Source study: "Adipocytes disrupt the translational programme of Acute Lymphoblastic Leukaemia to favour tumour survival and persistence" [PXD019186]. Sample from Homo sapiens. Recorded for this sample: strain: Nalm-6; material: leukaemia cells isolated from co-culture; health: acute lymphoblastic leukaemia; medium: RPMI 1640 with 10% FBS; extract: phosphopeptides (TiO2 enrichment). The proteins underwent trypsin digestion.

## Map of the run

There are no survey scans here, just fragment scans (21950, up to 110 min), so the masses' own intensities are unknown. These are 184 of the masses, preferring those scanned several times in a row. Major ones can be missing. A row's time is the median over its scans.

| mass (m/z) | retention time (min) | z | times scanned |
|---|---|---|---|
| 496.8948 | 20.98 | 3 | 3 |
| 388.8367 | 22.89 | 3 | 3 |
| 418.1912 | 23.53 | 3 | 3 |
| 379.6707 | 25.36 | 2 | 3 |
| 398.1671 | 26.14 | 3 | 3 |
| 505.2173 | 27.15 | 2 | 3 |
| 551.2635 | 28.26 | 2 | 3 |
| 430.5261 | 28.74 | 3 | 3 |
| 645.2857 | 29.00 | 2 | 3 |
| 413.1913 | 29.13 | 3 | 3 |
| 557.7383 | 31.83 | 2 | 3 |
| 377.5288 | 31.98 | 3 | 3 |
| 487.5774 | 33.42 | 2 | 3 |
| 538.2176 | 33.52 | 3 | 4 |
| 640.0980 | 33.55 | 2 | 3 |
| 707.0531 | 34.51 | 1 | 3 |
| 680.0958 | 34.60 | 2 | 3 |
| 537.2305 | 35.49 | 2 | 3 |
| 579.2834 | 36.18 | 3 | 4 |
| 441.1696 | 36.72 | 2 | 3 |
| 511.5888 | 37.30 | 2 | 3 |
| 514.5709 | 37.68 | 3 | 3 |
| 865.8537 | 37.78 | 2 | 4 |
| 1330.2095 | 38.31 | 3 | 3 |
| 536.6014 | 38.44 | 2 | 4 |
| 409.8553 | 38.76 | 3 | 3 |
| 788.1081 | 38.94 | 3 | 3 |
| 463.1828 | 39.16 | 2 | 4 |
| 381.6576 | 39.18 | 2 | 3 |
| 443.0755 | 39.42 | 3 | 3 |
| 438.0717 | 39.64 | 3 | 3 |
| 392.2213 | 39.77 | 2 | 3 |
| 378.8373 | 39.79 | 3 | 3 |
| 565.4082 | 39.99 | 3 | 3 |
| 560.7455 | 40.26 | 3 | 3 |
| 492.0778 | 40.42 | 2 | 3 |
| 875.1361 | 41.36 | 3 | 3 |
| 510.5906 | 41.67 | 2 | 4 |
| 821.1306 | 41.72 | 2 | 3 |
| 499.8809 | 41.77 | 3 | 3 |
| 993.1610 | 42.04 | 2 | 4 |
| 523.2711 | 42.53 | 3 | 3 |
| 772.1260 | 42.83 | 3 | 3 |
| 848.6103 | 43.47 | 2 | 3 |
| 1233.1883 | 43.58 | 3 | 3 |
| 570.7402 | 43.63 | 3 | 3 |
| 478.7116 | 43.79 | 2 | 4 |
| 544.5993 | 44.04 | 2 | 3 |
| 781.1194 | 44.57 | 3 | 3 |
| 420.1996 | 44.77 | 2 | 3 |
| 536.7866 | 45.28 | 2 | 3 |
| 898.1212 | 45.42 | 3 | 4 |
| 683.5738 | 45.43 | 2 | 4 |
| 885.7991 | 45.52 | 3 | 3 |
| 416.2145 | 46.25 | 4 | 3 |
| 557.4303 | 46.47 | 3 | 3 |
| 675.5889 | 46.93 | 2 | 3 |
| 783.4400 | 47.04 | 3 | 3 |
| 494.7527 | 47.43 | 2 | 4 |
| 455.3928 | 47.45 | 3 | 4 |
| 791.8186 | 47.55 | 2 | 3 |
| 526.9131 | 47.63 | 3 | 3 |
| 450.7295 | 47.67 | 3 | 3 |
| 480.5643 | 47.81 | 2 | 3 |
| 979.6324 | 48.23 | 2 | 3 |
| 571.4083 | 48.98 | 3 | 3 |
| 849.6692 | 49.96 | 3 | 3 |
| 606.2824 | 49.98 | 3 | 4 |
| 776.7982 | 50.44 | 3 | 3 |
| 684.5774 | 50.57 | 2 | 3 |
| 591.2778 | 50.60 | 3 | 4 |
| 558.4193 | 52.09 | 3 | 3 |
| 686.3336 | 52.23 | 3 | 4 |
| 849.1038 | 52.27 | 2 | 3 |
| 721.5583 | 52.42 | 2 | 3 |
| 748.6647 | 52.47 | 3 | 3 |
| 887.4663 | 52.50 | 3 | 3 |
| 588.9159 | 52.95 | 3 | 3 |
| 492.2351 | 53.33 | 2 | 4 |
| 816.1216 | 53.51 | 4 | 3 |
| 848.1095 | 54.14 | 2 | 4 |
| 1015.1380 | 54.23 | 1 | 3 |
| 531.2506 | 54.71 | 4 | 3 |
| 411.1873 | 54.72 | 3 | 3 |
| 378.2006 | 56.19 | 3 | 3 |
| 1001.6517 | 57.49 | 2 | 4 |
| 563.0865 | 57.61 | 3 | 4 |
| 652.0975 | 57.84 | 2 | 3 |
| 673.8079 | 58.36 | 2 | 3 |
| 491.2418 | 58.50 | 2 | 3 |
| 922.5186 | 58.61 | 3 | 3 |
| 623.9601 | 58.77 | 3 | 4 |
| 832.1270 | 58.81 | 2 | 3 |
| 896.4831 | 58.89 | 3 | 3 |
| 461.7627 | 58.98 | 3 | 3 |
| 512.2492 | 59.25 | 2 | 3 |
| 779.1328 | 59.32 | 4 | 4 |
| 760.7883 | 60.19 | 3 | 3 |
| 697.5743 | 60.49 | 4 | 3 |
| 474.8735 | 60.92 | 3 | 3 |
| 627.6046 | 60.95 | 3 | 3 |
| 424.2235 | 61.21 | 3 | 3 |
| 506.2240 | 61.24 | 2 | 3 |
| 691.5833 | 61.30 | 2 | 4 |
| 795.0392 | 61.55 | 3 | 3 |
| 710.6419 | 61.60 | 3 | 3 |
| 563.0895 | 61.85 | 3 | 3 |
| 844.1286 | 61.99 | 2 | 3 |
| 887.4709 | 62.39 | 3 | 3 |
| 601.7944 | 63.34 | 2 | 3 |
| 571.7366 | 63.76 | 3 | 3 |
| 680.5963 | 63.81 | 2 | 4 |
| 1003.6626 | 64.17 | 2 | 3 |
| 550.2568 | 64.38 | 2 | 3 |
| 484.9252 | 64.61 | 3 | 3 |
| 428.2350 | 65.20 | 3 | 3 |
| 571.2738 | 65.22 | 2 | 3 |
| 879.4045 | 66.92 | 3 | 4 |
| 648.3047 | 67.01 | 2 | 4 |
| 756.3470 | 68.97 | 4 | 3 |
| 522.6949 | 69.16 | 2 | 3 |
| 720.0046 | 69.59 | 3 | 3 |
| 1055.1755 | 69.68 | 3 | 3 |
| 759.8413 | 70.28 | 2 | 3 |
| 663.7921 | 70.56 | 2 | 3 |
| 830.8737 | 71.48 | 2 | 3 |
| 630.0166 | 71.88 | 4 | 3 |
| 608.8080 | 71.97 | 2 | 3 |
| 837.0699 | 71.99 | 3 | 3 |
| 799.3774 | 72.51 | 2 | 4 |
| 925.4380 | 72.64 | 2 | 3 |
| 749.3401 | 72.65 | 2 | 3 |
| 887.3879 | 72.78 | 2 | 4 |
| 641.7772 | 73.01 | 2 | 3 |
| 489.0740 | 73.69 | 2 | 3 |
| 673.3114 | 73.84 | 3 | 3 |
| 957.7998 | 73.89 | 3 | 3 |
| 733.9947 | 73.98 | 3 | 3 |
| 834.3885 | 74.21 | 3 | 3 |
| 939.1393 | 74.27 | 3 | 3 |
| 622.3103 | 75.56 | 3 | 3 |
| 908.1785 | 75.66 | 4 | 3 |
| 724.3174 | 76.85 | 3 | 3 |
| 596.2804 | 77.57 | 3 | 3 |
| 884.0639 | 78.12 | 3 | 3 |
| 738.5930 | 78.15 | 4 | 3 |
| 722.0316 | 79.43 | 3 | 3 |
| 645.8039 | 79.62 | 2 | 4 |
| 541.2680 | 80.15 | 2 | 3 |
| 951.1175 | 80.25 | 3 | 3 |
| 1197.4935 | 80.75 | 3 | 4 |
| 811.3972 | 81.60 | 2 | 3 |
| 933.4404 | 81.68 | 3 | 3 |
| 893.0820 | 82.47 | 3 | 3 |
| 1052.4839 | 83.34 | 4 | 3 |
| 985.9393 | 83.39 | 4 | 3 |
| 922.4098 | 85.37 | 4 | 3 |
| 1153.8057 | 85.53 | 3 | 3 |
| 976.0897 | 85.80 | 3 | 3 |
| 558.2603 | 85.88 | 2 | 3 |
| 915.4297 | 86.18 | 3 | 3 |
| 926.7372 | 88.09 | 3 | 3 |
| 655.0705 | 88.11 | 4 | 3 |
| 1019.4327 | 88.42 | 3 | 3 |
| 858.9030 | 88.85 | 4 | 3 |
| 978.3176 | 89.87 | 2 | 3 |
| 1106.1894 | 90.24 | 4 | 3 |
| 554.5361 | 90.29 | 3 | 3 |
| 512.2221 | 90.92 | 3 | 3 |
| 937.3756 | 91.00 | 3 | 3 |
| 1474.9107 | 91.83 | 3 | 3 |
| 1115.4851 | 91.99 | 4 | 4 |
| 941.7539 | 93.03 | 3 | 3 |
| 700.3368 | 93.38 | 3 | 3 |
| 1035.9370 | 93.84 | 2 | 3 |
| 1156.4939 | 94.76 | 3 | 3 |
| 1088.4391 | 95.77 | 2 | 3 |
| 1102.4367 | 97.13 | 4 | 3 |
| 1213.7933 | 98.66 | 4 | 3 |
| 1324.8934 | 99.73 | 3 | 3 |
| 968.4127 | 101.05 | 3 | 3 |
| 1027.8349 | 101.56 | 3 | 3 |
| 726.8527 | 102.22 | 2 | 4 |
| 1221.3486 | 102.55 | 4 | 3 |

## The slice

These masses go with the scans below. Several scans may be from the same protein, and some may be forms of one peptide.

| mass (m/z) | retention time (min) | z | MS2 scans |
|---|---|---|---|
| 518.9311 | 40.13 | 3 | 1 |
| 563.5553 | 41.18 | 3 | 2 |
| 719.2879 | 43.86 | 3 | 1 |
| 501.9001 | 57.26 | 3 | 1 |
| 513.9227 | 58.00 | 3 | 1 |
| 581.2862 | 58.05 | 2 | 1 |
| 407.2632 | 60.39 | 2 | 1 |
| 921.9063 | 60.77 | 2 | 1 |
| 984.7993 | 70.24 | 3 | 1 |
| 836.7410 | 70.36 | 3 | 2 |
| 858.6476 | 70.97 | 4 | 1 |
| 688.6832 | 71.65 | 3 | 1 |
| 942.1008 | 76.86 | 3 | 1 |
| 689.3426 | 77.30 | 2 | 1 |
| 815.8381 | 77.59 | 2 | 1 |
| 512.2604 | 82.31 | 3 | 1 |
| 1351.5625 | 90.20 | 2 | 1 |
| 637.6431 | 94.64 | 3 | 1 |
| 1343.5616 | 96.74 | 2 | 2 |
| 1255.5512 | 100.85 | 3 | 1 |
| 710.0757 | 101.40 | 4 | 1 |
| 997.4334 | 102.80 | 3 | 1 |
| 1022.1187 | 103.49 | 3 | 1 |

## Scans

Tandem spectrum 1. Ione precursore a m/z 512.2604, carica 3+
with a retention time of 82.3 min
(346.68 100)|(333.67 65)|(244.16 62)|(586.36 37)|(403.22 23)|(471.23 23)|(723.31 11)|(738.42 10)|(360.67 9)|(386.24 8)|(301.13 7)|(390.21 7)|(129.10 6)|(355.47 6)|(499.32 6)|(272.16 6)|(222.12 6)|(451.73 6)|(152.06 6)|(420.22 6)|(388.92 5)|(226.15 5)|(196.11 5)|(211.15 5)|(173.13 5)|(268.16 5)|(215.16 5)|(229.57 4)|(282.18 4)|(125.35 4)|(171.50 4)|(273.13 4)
Fragment assignments:
129.10,y1-H2O
226.15,y2-H2O
244.16,y2
272.16,int. GIT
273.13,a2
301.13,b2
386.24,y4
471.23,b4
499.32,y5
586.36,y6
Rank 1: HYGITS(ph)PISLAAPK, probability 0.80; HYGIT(ph)SPISLAAPK, probability 0.10
Source protein: Poly(A) polymerase alpha (PAPOLA, P51003)

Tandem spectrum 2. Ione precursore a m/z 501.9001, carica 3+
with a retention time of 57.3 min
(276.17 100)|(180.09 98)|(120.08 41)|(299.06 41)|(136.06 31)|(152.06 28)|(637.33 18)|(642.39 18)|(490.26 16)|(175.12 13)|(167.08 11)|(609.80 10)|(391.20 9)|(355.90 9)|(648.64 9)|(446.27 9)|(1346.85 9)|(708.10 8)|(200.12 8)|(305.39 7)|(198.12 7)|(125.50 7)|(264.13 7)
Fragment assignments:
120.08,imm F
175.12,y1
198.12,b2-H3PO4
276.17,y2
391.20,y3
490.26,y4
637.33,y5
Rank 1: KS(ph)SINEQFVDTR, probability 0.70; KSS(ph)INEQFVDTR, probability 0.25
Source protein: FERM domain-containing protein 4B (FRMD4B, Q9Y2L6)

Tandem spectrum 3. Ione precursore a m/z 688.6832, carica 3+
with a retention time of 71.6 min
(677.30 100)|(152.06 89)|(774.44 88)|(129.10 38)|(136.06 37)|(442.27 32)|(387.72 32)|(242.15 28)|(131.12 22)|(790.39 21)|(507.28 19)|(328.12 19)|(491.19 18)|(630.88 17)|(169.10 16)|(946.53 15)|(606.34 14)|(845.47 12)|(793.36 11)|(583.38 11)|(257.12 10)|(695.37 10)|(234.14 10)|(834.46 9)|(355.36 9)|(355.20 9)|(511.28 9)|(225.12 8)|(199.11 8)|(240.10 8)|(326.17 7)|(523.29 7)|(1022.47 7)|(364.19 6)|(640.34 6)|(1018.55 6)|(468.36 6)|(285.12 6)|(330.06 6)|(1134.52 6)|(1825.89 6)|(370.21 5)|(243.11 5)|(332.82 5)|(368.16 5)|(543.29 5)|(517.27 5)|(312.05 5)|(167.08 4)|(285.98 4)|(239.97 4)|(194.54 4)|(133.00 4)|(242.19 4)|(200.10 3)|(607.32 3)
Fragment assignments:
129.10,y1-H2O
225.12,b2-NH3
234.14,y2
242.15,b2
355.20,int. PAVS
370.21,b3
387.72,y8^2
507.28,y5
606.34,y6
607.32,y13-H3PO4^2
640.34,b6
774.44,y8
845.47,y9
946.53,y10
Rank 1: LQQQAALS(ph)PTTAPAVSSVSK, probability 0.95
Source protein: Transcriptional repressor p66-beta (GATAD2B, Q8WXI9)

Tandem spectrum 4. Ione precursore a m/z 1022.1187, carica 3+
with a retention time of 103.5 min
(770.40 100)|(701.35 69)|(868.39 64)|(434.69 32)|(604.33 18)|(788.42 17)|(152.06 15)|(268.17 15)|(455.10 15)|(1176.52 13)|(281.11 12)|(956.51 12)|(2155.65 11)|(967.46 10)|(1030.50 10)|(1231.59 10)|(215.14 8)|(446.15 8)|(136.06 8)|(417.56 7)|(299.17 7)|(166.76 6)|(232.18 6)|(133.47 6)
Fragment assignments:
215.14,b2
268.17,b3-H2O
299.17,int. ALN
434.69,y8^2
604.33,y6
770.40,y8-H3PO4
868.39,y8
956.51,y10-H3PO4
967.46,y9
1030.50,b10
Rank 1: LTALNDSSLDLSMDSDNSMSVPS(ph)PTSATK, probability 0.60; other, probability 0.40
Source protein: Poly(A) polymerase alpha (PAPOLA, P51003), if the peptide is right

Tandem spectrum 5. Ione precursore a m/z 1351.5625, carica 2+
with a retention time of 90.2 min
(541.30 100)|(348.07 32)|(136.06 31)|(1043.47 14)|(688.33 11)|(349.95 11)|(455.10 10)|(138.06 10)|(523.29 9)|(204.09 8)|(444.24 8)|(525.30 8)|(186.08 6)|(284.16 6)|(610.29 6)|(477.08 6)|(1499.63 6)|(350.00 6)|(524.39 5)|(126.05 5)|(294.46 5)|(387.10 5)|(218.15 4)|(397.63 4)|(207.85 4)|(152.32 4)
Fragment assignments:
218.15,y2
284.16,b3-H3PO4
444.24,y4
523.29,y5-H2O
525.30,b6-H3PO4
541.30,y5
688.33,y6
1043.47,y9
Rank 1: TLS(ph)VAAAFNEDEDSEPEEM(ox)PPEAK, probability 0.45; TLSVAAAFNEDEDS(ph)EPEEM(ox)PPEAK, probability 0.25; T(ph)LSVAAAFNEDEDSEPEEM(ox)PPEAK, probability 0.20
Source protein: PEST proteolytic signal-containing nuclear protein (PCNP, Q8WW12)

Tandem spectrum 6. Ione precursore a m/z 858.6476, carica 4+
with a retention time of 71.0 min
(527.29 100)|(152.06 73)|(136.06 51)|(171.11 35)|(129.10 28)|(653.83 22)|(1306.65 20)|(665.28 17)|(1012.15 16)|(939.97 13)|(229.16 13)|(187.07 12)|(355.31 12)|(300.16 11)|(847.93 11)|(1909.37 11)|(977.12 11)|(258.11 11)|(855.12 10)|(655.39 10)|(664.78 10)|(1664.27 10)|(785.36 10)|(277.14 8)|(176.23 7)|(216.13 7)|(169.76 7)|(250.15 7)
Fragment assignments:
171.11,b2
187.07,int. GE
216.13,int. SK
258.11,int. GEA
300.16,b3
527.29,y5
653.83,y13^2
655.39,y6
939.97,y19^2
1306.65,y13
Rank 1: LGEAS(ph)DSELADADKASVASEVSTTSSTSKPPTGR, probability 0.30; LGEASDS(ph)ELADADKASVASEVSTTSSTSKPPTGR, probability 0.25; other, probability 0.45
Source protein: Centrosomal protein of 170 kDa (CEP170, Q5SW79), if the peptide is right

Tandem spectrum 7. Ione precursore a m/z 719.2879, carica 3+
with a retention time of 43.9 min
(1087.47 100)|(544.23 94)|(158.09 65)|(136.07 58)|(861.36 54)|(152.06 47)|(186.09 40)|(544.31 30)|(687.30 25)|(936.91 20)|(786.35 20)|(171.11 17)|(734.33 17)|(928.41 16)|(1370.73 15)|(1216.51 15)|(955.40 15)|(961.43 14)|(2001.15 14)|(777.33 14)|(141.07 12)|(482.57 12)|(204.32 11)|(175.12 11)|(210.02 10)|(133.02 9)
Fragment assignments:
158.09,a2
175.12,y1
186.09,b2
544.23,y9^2
687.30,y5
777.33,y13^2
861.36,y7
936.91,y16-H3PO4^2
1087.47,y9
1216.51,y10
Rank 1: NAYS(ph)SSHLEPESSSQHC(cam)R, probability 0.40; NAYSS(ph)SHLEPESSSQHC(cam)R, probability 0.40; NAYSSS(ph)HLEPESSSQHC(cam)R, probability 0.05; other, probability 0.15
Source protein: FERM domain-containing protein 4B (FRMD4B, Q9Y2L6)

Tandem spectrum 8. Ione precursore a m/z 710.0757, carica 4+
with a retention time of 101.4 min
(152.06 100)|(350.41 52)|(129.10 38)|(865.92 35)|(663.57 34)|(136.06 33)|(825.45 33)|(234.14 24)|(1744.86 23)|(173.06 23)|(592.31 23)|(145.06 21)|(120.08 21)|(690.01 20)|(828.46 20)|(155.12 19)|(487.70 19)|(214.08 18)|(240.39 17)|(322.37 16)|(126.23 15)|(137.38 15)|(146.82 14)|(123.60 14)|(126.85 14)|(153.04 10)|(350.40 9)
Fragment assignments:
120.08,imm F
129.10,y1-H2O
145.06,b2
214.08,b3-H3PO4
234.14,y2
592.31,int. PFFSL
690.01,y18^3
825.45,y7
865.92,y15^2
Rank 1: SGS(ph)LESQSHLLSEMDSDKPFFSLSK with an M+1 precursor, probability 0.40; SGSLES(ph)QSHLLSEMDSDKPFFSLSK with an M+1 precursor, probability 0.20; SGSLESQS(ph)HLLSEMDSDKPFFSLSK with an M+1 precursor, probability 0.20; other, probability 0.20
Source protein: FERM domain-containing protein 4B (FRMD4B, Q9Y2L6), if the peptide is right

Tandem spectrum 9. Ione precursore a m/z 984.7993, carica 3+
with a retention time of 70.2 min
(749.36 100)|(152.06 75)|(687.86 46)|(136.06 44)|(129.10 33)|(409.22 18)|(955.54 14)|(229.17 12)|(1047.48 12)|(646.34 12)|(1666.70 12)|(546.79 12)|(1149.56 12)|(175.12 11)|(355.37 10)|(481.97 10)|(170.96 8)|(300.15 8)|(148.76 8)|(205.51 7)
Fragment assignments:
175.12,y1
409.22,y3
546.79,b10^2
646.34,b12^2
687.86,b13-H2O^2
749.36,y6
1047.48,y10-H3PO4
Rank 1: KNQTALDALHAQTVSQTAASS(ph)PQDAYR, probability 0.50; KNQTALDALHAQTVSQTAAS(ph)SPQDAYR, probability 0.10; other, probability 0.40
Source protein: Histone-lysine N-methyltransferase, H3 lysine-79 specific (DOT1L, Q8TEK3), if the peptide is right

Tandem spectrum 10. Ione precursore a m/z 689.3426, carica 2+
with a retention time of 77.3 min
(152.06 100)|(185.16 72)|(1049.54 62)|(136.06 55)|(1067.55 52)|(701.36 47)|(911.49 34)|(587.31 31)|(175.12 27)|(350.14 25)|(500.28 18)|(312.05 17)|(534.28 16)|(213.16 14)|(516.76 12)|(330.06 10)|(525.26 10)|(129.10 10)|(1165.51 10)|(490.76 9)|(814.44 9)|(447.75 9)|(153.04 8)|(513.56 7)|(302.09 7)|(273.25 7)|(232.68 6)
Fragment assignments:
175.12,y1
185.16,a2
213.16,b2
490.76,y9-H3PO4^2
500.28,y4
534.28,y10-H3PO4^2
587.31,y5
701.36,y6
814.44,y7
911.49,y8
1067.55,y10-H3PO4
1165.51,y10
Rank 1: IVSS(ph)PLNSPLDR, probability 0.95
Source protein: Nuclear pore complex protein Nup153 (NUP153, P49790)

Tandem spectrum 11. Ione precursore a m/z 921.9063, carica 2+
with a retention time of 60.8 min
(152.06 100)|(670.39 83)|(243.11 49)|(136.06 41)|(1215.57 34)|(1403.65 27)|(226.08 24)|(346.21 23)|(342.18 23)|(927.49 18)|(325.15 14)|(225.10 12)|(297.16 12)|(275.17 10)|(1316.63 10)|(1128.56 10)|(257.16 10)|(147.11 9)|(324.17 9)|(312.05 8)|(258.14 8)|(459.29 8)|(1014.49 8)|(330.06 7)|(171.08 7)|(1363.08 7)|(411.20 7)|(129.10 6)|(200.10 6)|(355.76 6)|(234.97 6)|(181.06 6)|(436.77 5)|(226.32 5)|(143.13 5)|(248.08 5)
Fragment assignments:
129.10,y1-H2O
147.11,y1
200.10,int. AQ
225.10,b2-H2O
226.08,b2-NH3
243.11,b2
257.16,y2-H2O
258.14,y2-NH3
275.17,y2
324.17,b3-H2O
325.15,b3-NH3
342.18,b3
346.21,y3
411.20,b4-H2O
459.29,y4
670.39,y6
1128.56,y11-H3PO4
1215.57,y12-H3PO4
1316.63,y13-H3PO4
1403.65,y14-H3PO4
Rank 1: QNVSTSNSGS(ph)MPNLAQK, probability 0.75; QNVSTSNS(ph)GSMPNLAQK, probability 0.20
Source protein: FERM domain-containing protein 4B (FRMD4B, Q9Y2L6)

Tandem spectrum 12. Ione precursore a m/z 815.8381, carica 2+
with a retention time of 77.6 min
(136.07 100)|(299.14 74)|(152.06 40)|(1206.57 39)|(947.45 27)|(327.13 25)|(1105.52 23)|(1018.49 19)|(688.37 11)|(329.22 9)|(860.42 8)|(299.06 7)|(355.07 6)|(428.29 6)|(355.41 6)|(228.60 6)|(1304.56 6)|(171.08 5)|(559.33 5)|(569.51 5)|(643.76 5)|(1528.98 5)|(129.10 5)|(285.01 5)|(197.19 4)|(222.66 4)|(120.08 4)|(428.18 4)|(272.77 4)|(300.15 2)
Fragment assignments:
129.10,y1-H2O
136.07,imm Y
299.14,a2
327.13,b2
329.22,y3-H3PO4
428.18,b3
428.29,y4-H3PO4
559.33,y5-H3PO4
643.76,y12-H2O^2
688.37,y6-H3PO4
860.42,y8-H3PO4
947.45,y9-H3PO4
1018.49,y10-H3PO4
1105.52,y11-H3PO4
1206.57,y12-H3PO4
1304.56,y12
Rank 1: YYTSASGDEMVS(ph)LK, probability 0.99
Source protein: Heat shock protein HSP 90-alpha (HSP90AA1, P07900)

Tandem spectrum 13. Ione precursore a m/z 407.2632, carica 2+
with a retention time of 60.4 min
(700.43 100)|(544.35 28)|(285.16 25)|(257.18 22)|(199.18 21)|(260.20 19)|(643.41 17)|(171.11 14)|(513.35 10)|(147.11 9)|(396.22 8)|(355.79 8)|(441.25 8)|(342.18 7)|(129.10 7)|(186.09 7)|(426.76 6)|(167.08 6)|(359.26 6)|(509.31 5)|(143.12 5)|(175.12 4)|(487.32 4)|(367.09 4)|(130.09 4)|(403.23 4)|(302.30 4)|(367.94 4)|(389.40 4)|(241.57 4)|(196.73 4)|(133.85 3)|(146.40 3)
Fragment assignments: none made
Rank 1: none found

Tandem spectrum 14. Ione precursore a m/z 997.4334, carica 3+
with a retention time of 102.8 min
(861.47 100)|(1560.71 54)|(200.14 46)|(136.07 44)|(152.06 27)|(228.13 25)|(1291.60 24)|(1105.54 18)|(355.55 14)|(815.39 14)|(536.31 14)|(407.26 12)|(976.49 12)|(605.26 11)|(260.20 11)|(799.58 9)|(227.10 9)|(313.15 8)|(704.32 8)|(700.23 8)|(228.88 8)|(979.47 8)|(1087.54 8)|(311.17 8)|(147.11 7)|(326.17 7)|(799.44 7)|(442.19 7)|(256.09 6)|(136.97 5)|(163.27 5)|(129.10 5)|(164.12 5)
Fragment assignments:
129.10,y1-H2O
136.07,imm Y
147.11,y1
200.14,a2
227.10,int. PE
228.13,b2
260.20,y2
311.17,b3-H2O
313.15,int. PSQ
407.26,y3
442.19,int. PSQE
536.31,y4
605.26,int. PSQEY
704.32,int. PSQEYV
861.47,y7
976.49,y8
1087.54,y9-H2O
1105.54,y9
1291.60,y11
1560.71,y14-H3PO4
Rank 1: NLTANDPSQEYVAS(ph)EGEEDPEVEFLK, probability 0.75; NLTANDPS(ph)QEYVASEGEEDPEVEFLK, probability 0.05; other, probability 0.20
Source protein: Corepressor interacting with RBPJ 1 (CIR1, Q86X95), if the peptide is right

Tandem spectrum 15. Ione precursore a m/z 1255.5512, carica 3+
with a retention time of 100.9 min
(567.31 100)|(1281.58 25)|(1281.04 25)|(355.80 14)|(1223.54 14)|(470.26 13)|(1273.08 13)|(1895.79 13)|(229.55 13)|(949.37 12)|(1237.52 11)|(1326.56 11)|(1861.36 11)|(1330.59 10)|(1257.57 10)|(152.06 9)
Fragment assignments:
470.26,y4
567.31,y5
1281.04,y22^2
1281.58,y23-H3PO4^2
1330.59,y23^2
Rank 1: GLLEDEADYVVPVEDNDENYIHPTESSS(ph)PPPEK, probability 0.30; GLLEDEADYVVPVEDNDENYIHPTES(ph)SSPPPEK, probability 0.15; GLLEDEADYVVPVEDNDENYIHPTESS(ph)SPPPEK, probability 0.05; GLLEDEADYVVPVEDNDENYIHPT(ph)ESSSPPPEK, probability 0.05; other, probability 0.45
Source protein: B-cell linker protein (BLNK, Q8WV28), if the peptide is right

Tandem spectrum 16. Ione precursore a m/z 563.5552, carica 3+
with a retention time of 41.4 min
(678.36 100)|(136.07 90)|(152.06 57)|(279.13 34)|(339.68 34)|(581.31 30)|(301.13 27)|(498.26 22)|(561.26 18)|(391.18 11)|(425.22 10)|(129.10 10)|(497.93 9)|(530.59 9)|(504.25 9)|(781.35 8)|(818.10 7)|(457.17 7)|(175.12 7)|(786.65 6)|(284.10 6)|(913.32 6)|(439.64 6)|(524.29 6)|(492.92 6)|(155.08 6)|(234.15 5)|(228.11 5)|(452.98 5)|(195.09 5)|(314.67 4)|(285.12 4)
Fragment assignments:
155.08,int. PG
175.12,y1
195.09,int. HG
301.13,b2
339.68,y6^2
425.22,y3
439.64,b7-H2O^2
457.17,b8-H3PO4^2
524.29,y4
581.31,y5
678.36,y6
913.32,b8-H3PO4
Rank 1: YHGHS(ph)M(ox)SDPGVSYR, probability 0.50; YHGHSM(ox)S(ph)DPGVSYR, probability 0.40
Source protein: Pyruvate dehydrogenase E1 component subunit alpha, somatic form, mitochondrial (PDHA1, P08559) (or a close relative)

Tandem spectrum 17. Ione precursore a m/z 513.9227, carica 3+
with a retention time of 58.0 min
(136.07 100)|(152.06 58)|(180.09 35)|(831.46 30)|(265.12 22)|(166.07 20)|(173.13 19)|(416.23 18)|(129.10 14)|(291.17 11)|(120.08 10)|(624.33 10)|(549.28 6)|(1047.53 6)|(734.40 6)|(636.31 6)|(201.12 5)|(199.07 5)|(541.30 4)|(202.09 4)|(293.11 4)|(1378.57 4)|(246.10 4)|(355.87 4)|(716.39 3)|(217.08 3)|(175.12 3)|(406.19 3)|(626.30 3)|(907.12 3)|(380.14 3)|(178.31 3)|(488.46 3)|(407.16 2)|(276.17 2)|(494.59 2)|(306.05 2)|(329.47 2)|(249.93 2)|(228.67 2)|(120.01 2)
Fragment assignments:
129.10,y1-H2O
265.12,a2
291.17,y3
293.11,b2
380.14,b3
406.19,y4
416.23,y8^2
541.30,int. PSKLD
624.33,y12^2
716.39,y7-H2O
734.40,y7
831.46,y8
1047.53,y10
Rank 1: YESLTDPSKLDSGK, probability 0.99
Source protein: Heat shock protein HSP 90-alpha (HSP90AA1, P07900) (or a close relative)

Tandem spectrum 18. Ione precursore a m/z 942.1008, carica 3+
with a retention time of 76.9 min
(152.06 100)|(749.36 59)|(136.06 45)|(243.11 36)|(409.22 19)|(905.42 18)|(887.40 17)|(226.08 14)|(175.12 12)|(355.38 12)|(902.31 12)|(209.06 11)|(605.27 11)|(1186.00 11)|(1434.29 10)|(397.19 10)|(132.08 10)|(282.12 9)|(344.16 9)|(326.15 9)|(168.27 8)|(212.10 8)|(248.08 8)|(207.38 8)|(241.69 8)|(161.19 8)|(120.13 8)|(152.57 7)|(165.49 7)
Fragment assignments:
175.12,y1
226.08,b2-NH3
243.11,b2
326.15,b3-H2O
344.16,b3
397.19,b4-H2O
409.22,y3
749.36,y6
905.42,y8-H3PO4
Rank 1: NQTALDALHAQTVSQTAASS(ph)PQDAYR, probability 0.50; NQTALDALHAQTVSQTAAS(ph)SPQDAYR, probability 0.10; other, probability 0.40
Source protein: Histone-lysine N-methyltransferase, H3 lysine-79 specific (DOT1L, Q8TEK3), if the peptide is right

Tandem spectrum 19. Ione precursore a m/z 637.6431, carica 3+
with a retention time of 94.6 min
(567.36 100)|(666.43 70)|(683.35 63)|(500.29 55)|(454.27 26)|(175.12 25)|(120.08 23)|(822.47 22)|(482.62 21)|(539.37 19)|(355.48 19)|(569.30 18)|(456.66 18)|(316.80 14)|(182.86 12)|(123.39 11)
Fragment assignments:
175.12,y1
454.27,b4
500.29,y4
539.37,a5
567.36,b5
569.30,y5-H3PO4
666.43,b6
683.35,y6-H3PO4
822.47,b8-H3PO4
Rank 1: RIPSIVSS(ph)PLNS(ph)PLDR, probability 0.80; RIPSIVS(ph)SPLNS(ph)PLDR, probability 0.15
Source protein: Nuclear pore complex protein Nup153 (NUP153, P49790)

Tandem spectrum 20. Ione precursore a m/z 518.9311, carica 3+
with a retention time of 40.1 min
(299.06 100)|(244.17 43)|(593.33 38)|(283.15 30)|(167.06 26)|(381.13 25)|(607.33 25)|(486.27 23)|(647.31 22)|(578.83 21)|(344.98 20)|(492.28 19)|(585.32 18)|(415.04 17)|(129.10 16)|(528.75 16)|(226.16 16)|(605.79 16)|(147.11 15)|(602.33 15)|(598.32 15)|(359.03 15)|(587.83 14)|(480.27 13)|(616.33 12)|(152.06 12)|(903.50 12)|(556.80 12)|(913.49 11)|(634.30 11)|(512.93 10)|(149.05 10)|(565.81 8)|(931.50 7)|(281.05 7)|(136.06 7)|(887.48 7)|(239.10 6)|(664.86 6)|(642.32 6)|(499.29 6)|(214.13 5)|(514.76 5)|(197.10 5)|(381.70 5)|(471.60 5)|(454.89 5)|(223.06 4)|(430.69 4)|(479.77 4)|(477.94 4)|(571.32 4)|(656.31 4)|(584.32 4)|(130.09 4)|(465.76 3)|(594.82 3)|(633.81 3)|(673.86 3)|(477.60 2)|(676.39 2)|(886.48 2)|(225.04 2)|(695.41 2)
Fragment assignments:
129.10,y1-H2O
130.09,y1-NH3
147.11,y1
197.10,b2-NH3
214.13,b2
226.16,y2-H2O
244.17,y2
283.15,b3-H3PO4
381.13,b3
381.70,b7-H3PO4^2
430.69,b7^2
479.77,b9-H3PO4^2
486.27,parent-H3PO4^3
499.29,y5
512.93,parent-H2O^3
528.75,b9^2
556.80,b11-H3PO4^2
578.83,y11-H2O^2
587.83,y11^2
605.79,b11^2
607.33,b12-H3PO4^2
647.31,b12-H2O^2
656.31,b12^2
695.41,y7
Rank 1: GRS(ph)PPERPVPGTPK, probability 0.99
Source protein: Microtubule cross-linking factor 1 (MTCL1, Q9Y4B5)

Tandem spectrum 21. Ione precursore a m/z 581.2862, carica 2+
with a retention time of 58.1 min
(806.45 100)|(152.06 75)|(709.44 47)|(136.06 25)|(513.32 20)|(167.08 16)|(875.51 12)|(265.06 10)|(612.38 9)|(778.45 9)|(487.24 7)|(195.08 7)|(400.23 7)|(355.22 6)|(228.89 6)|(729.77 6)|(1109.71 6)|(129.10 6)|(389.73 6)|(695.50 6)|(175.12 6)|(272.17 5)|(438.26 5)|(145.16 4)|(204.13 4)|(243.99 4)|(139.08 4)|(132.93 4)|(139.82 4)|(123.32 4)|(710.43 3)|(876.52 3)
Fragment assignments:
175.12,y1
272.17,y2
355.22,y6^2
389.73,y7-H3PO4^2
400.23,y3
438.26,y8-H3PO4^2
487.24,y8^2
513.32,y4
612.38,y5
709.44,y6
778.45,y7-H3PO4
875.51,y8-H3PO4
Rank 1: STPS(ph)PVLQPR, probability 0.99
Source protein: Histone-lysine N-methyltransferase, H3 lysine-79 specific (DOT1L, Q8TEK3)

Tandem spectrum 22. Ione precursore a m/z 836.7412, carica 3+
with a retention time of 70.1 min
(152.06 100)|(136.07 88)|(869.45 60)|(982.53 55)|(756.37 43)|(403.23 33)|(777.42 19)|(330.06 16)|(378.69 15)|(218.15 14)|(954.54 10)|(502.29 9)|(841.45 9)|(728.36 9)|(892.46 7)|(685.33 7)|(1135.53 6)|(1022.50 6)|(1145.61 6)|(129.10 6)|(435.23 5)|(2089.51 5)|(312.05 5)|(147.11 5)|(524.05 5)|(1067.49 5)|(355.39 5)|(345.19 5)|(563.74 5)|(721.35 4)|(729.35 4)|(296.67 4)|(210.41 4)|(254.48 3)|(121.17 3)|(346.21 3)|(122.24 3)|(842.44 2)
Fragment assignments:
129.10,y1-H2O
147.11,y1
218.15,y2
345.19,b3
346.21,y3
378.69,b7^2
403.23,y4
435.23,b8^2
502.29,y5
685.33,b6
756.37,b7
777.42,y7
841.45,a8
869.45,b8
892.46,y8
954.54,a9
982.53,b9
1135.53,y10
1145.61,b10
Rank 1: TSRPENAIIYNNNEDFQVGQAK, probability 0.99
Source protein: Transketolase (TKT, P29401)

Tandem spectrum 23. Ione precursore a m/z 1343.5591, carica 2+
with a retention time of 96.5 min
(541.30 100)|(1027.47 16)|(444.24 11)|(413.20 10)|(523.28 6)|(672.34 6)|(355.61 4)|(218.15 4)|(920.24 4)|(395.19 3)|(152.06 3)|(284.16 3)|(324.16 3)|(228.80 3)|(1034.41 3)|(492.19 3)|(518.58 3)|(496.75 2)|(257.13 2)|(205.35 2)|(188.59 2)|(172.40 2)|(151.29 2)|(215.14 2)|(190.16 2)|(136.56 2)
Fragment assignments:
215.14,b2
218.15,y2
284.16,b3-H2O
324.16,int. PPE
395.19,int. PPEA
444.24,y4
523.28,y5-H2O
541.30,y5
672.34,y6
1027.47,y9
Rank 1: TLSVAAAFNEDEDS(ph)EPEEMPPEAK, probability 0.45; TLS(ph)VAAAFNEDEDSEPEEMPPEAK, probability 0.40; other, probability 0.15
Source protein: PEST proteolytic signal-containing nuclear protein (PCNP, Q8WW12)

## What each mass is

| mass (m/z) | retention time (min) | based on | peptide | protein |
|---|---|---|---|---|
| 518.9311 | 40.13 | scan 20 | GRS(ph)PPERPVPGTPK | MTCL1 |
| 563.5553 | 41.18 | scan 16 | YHGHS(ph)M(ox)SDPGVSYR (site uncertain) | PDHA1 (or a close relative) |
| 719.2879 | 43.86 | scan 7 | NAYS(ph)SSHLEPESSSQHC(cam)R (site uncertain) | FRMD4B |
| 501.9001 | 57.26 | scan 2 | KS(ph)SINEQFVDTR (site uncertain) | FRMD4B |
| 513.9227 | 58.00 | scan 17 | YESLTDPSKLDSGK | HSP90AA1 (or a close relative) |
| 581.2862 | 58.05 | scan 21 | STPS(ph)PVLQPR | DOT1L |
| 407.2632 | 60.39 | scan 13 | unlabelled | - |
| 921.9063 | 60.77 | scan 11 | QNVSTSNSGS(ph)MPNLAQK (site uncertain) | FRMD4B |
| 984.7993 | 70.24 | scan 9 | KNQTALDALHAQTVSQTAASS(ph)PQDAYR (only a guess) | DOT1L, if the peptide is right |
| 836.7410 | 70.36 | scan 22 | TSRPENAIIYNNNEDFQVGQAK | TKT |
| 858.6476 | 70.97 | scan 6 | LGEAS(ph)DSELADADKASVASEVSTTSSTSKPPTGR (only a guess) | CEP170, if the peptide is right |
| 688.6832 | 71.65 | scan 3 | LQQQAALS(ph)PTTAPAVSSVSK | GATAD2B |
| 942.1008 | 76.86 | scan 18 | NQTALDALHAQTVSQTAASS(ph)PQDAYR (uncertain) | DOT1L, if the peptide is right |
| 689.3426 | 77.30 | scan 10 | IVSS(ph)PLNSPLDR | NUP153 |
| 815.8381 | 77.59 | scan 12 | YYTSASGDEMVS(ph)LK | HSP90AA1 |
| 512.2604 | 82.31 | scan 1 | HYGITS(ph)PISLAAPK (site uncertain) | PAPOLA |
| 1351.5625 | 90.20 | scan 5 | TLS(ph)VAAAFNEDEDSEPEEM(ox)PPEAK (site uncertain) | PCNP |
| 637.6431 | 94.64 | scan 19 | RIPSIVSS(ph)PLNS(ph)PLDR (site uncertain) | NUP153 |
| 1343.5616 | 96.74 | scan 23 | TLSVAAAFNEDEDS(ph)EPEEMPPEAK (site uncertain) | PCNP |
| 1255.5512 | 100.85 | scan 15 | GLLEDEADYVVPVEDNDENYIHPTESSS(ph)PPPEK (only a guess) | BLNK, if the peptide is right |
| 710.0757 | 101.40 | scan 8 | SGS(ph)LESQSHLLSEMDSDKPFFSLSK with an M+1 precursor (only a guess) | FRMD4B, if the peptide is right |
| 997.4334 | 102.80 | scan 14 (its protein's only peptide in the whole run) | NLTANDPSQEYVAS(ph)EGEEDPEVEFLK (uncertain) | CIR1, if the peptide is right (rests on one peptide) |
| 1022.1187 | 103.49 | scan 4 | LTALNDSSLDLSMDSDNSMSVPS(ph)PTSATK (uncertain) | PAPOLA, if the peptide is right |

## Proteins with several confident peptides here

- Scans 2, 7 and 11: 3 peptides of FERM domain-containing protein 4B (FRMD4B, Q9Y2L6). These scans cover residues 626-637, 672-689 and 769-785 of its 1034 residues. Scan 8 may belong here too.
- Scans 10 and 19: 2 peptides of Nuclear pore complex protein Nup153 (NUP153, P49790). These scans cover residues 327-342 of its 1475 residues.
- Scans 12 and 17: 2 peptides of Heat shock protein HSP 90-alpha (HSP90AA1, P07900). These scans cover residues 61-74 and 465-478 of its 732 residues. 1 of the peptides could also come from a close relative.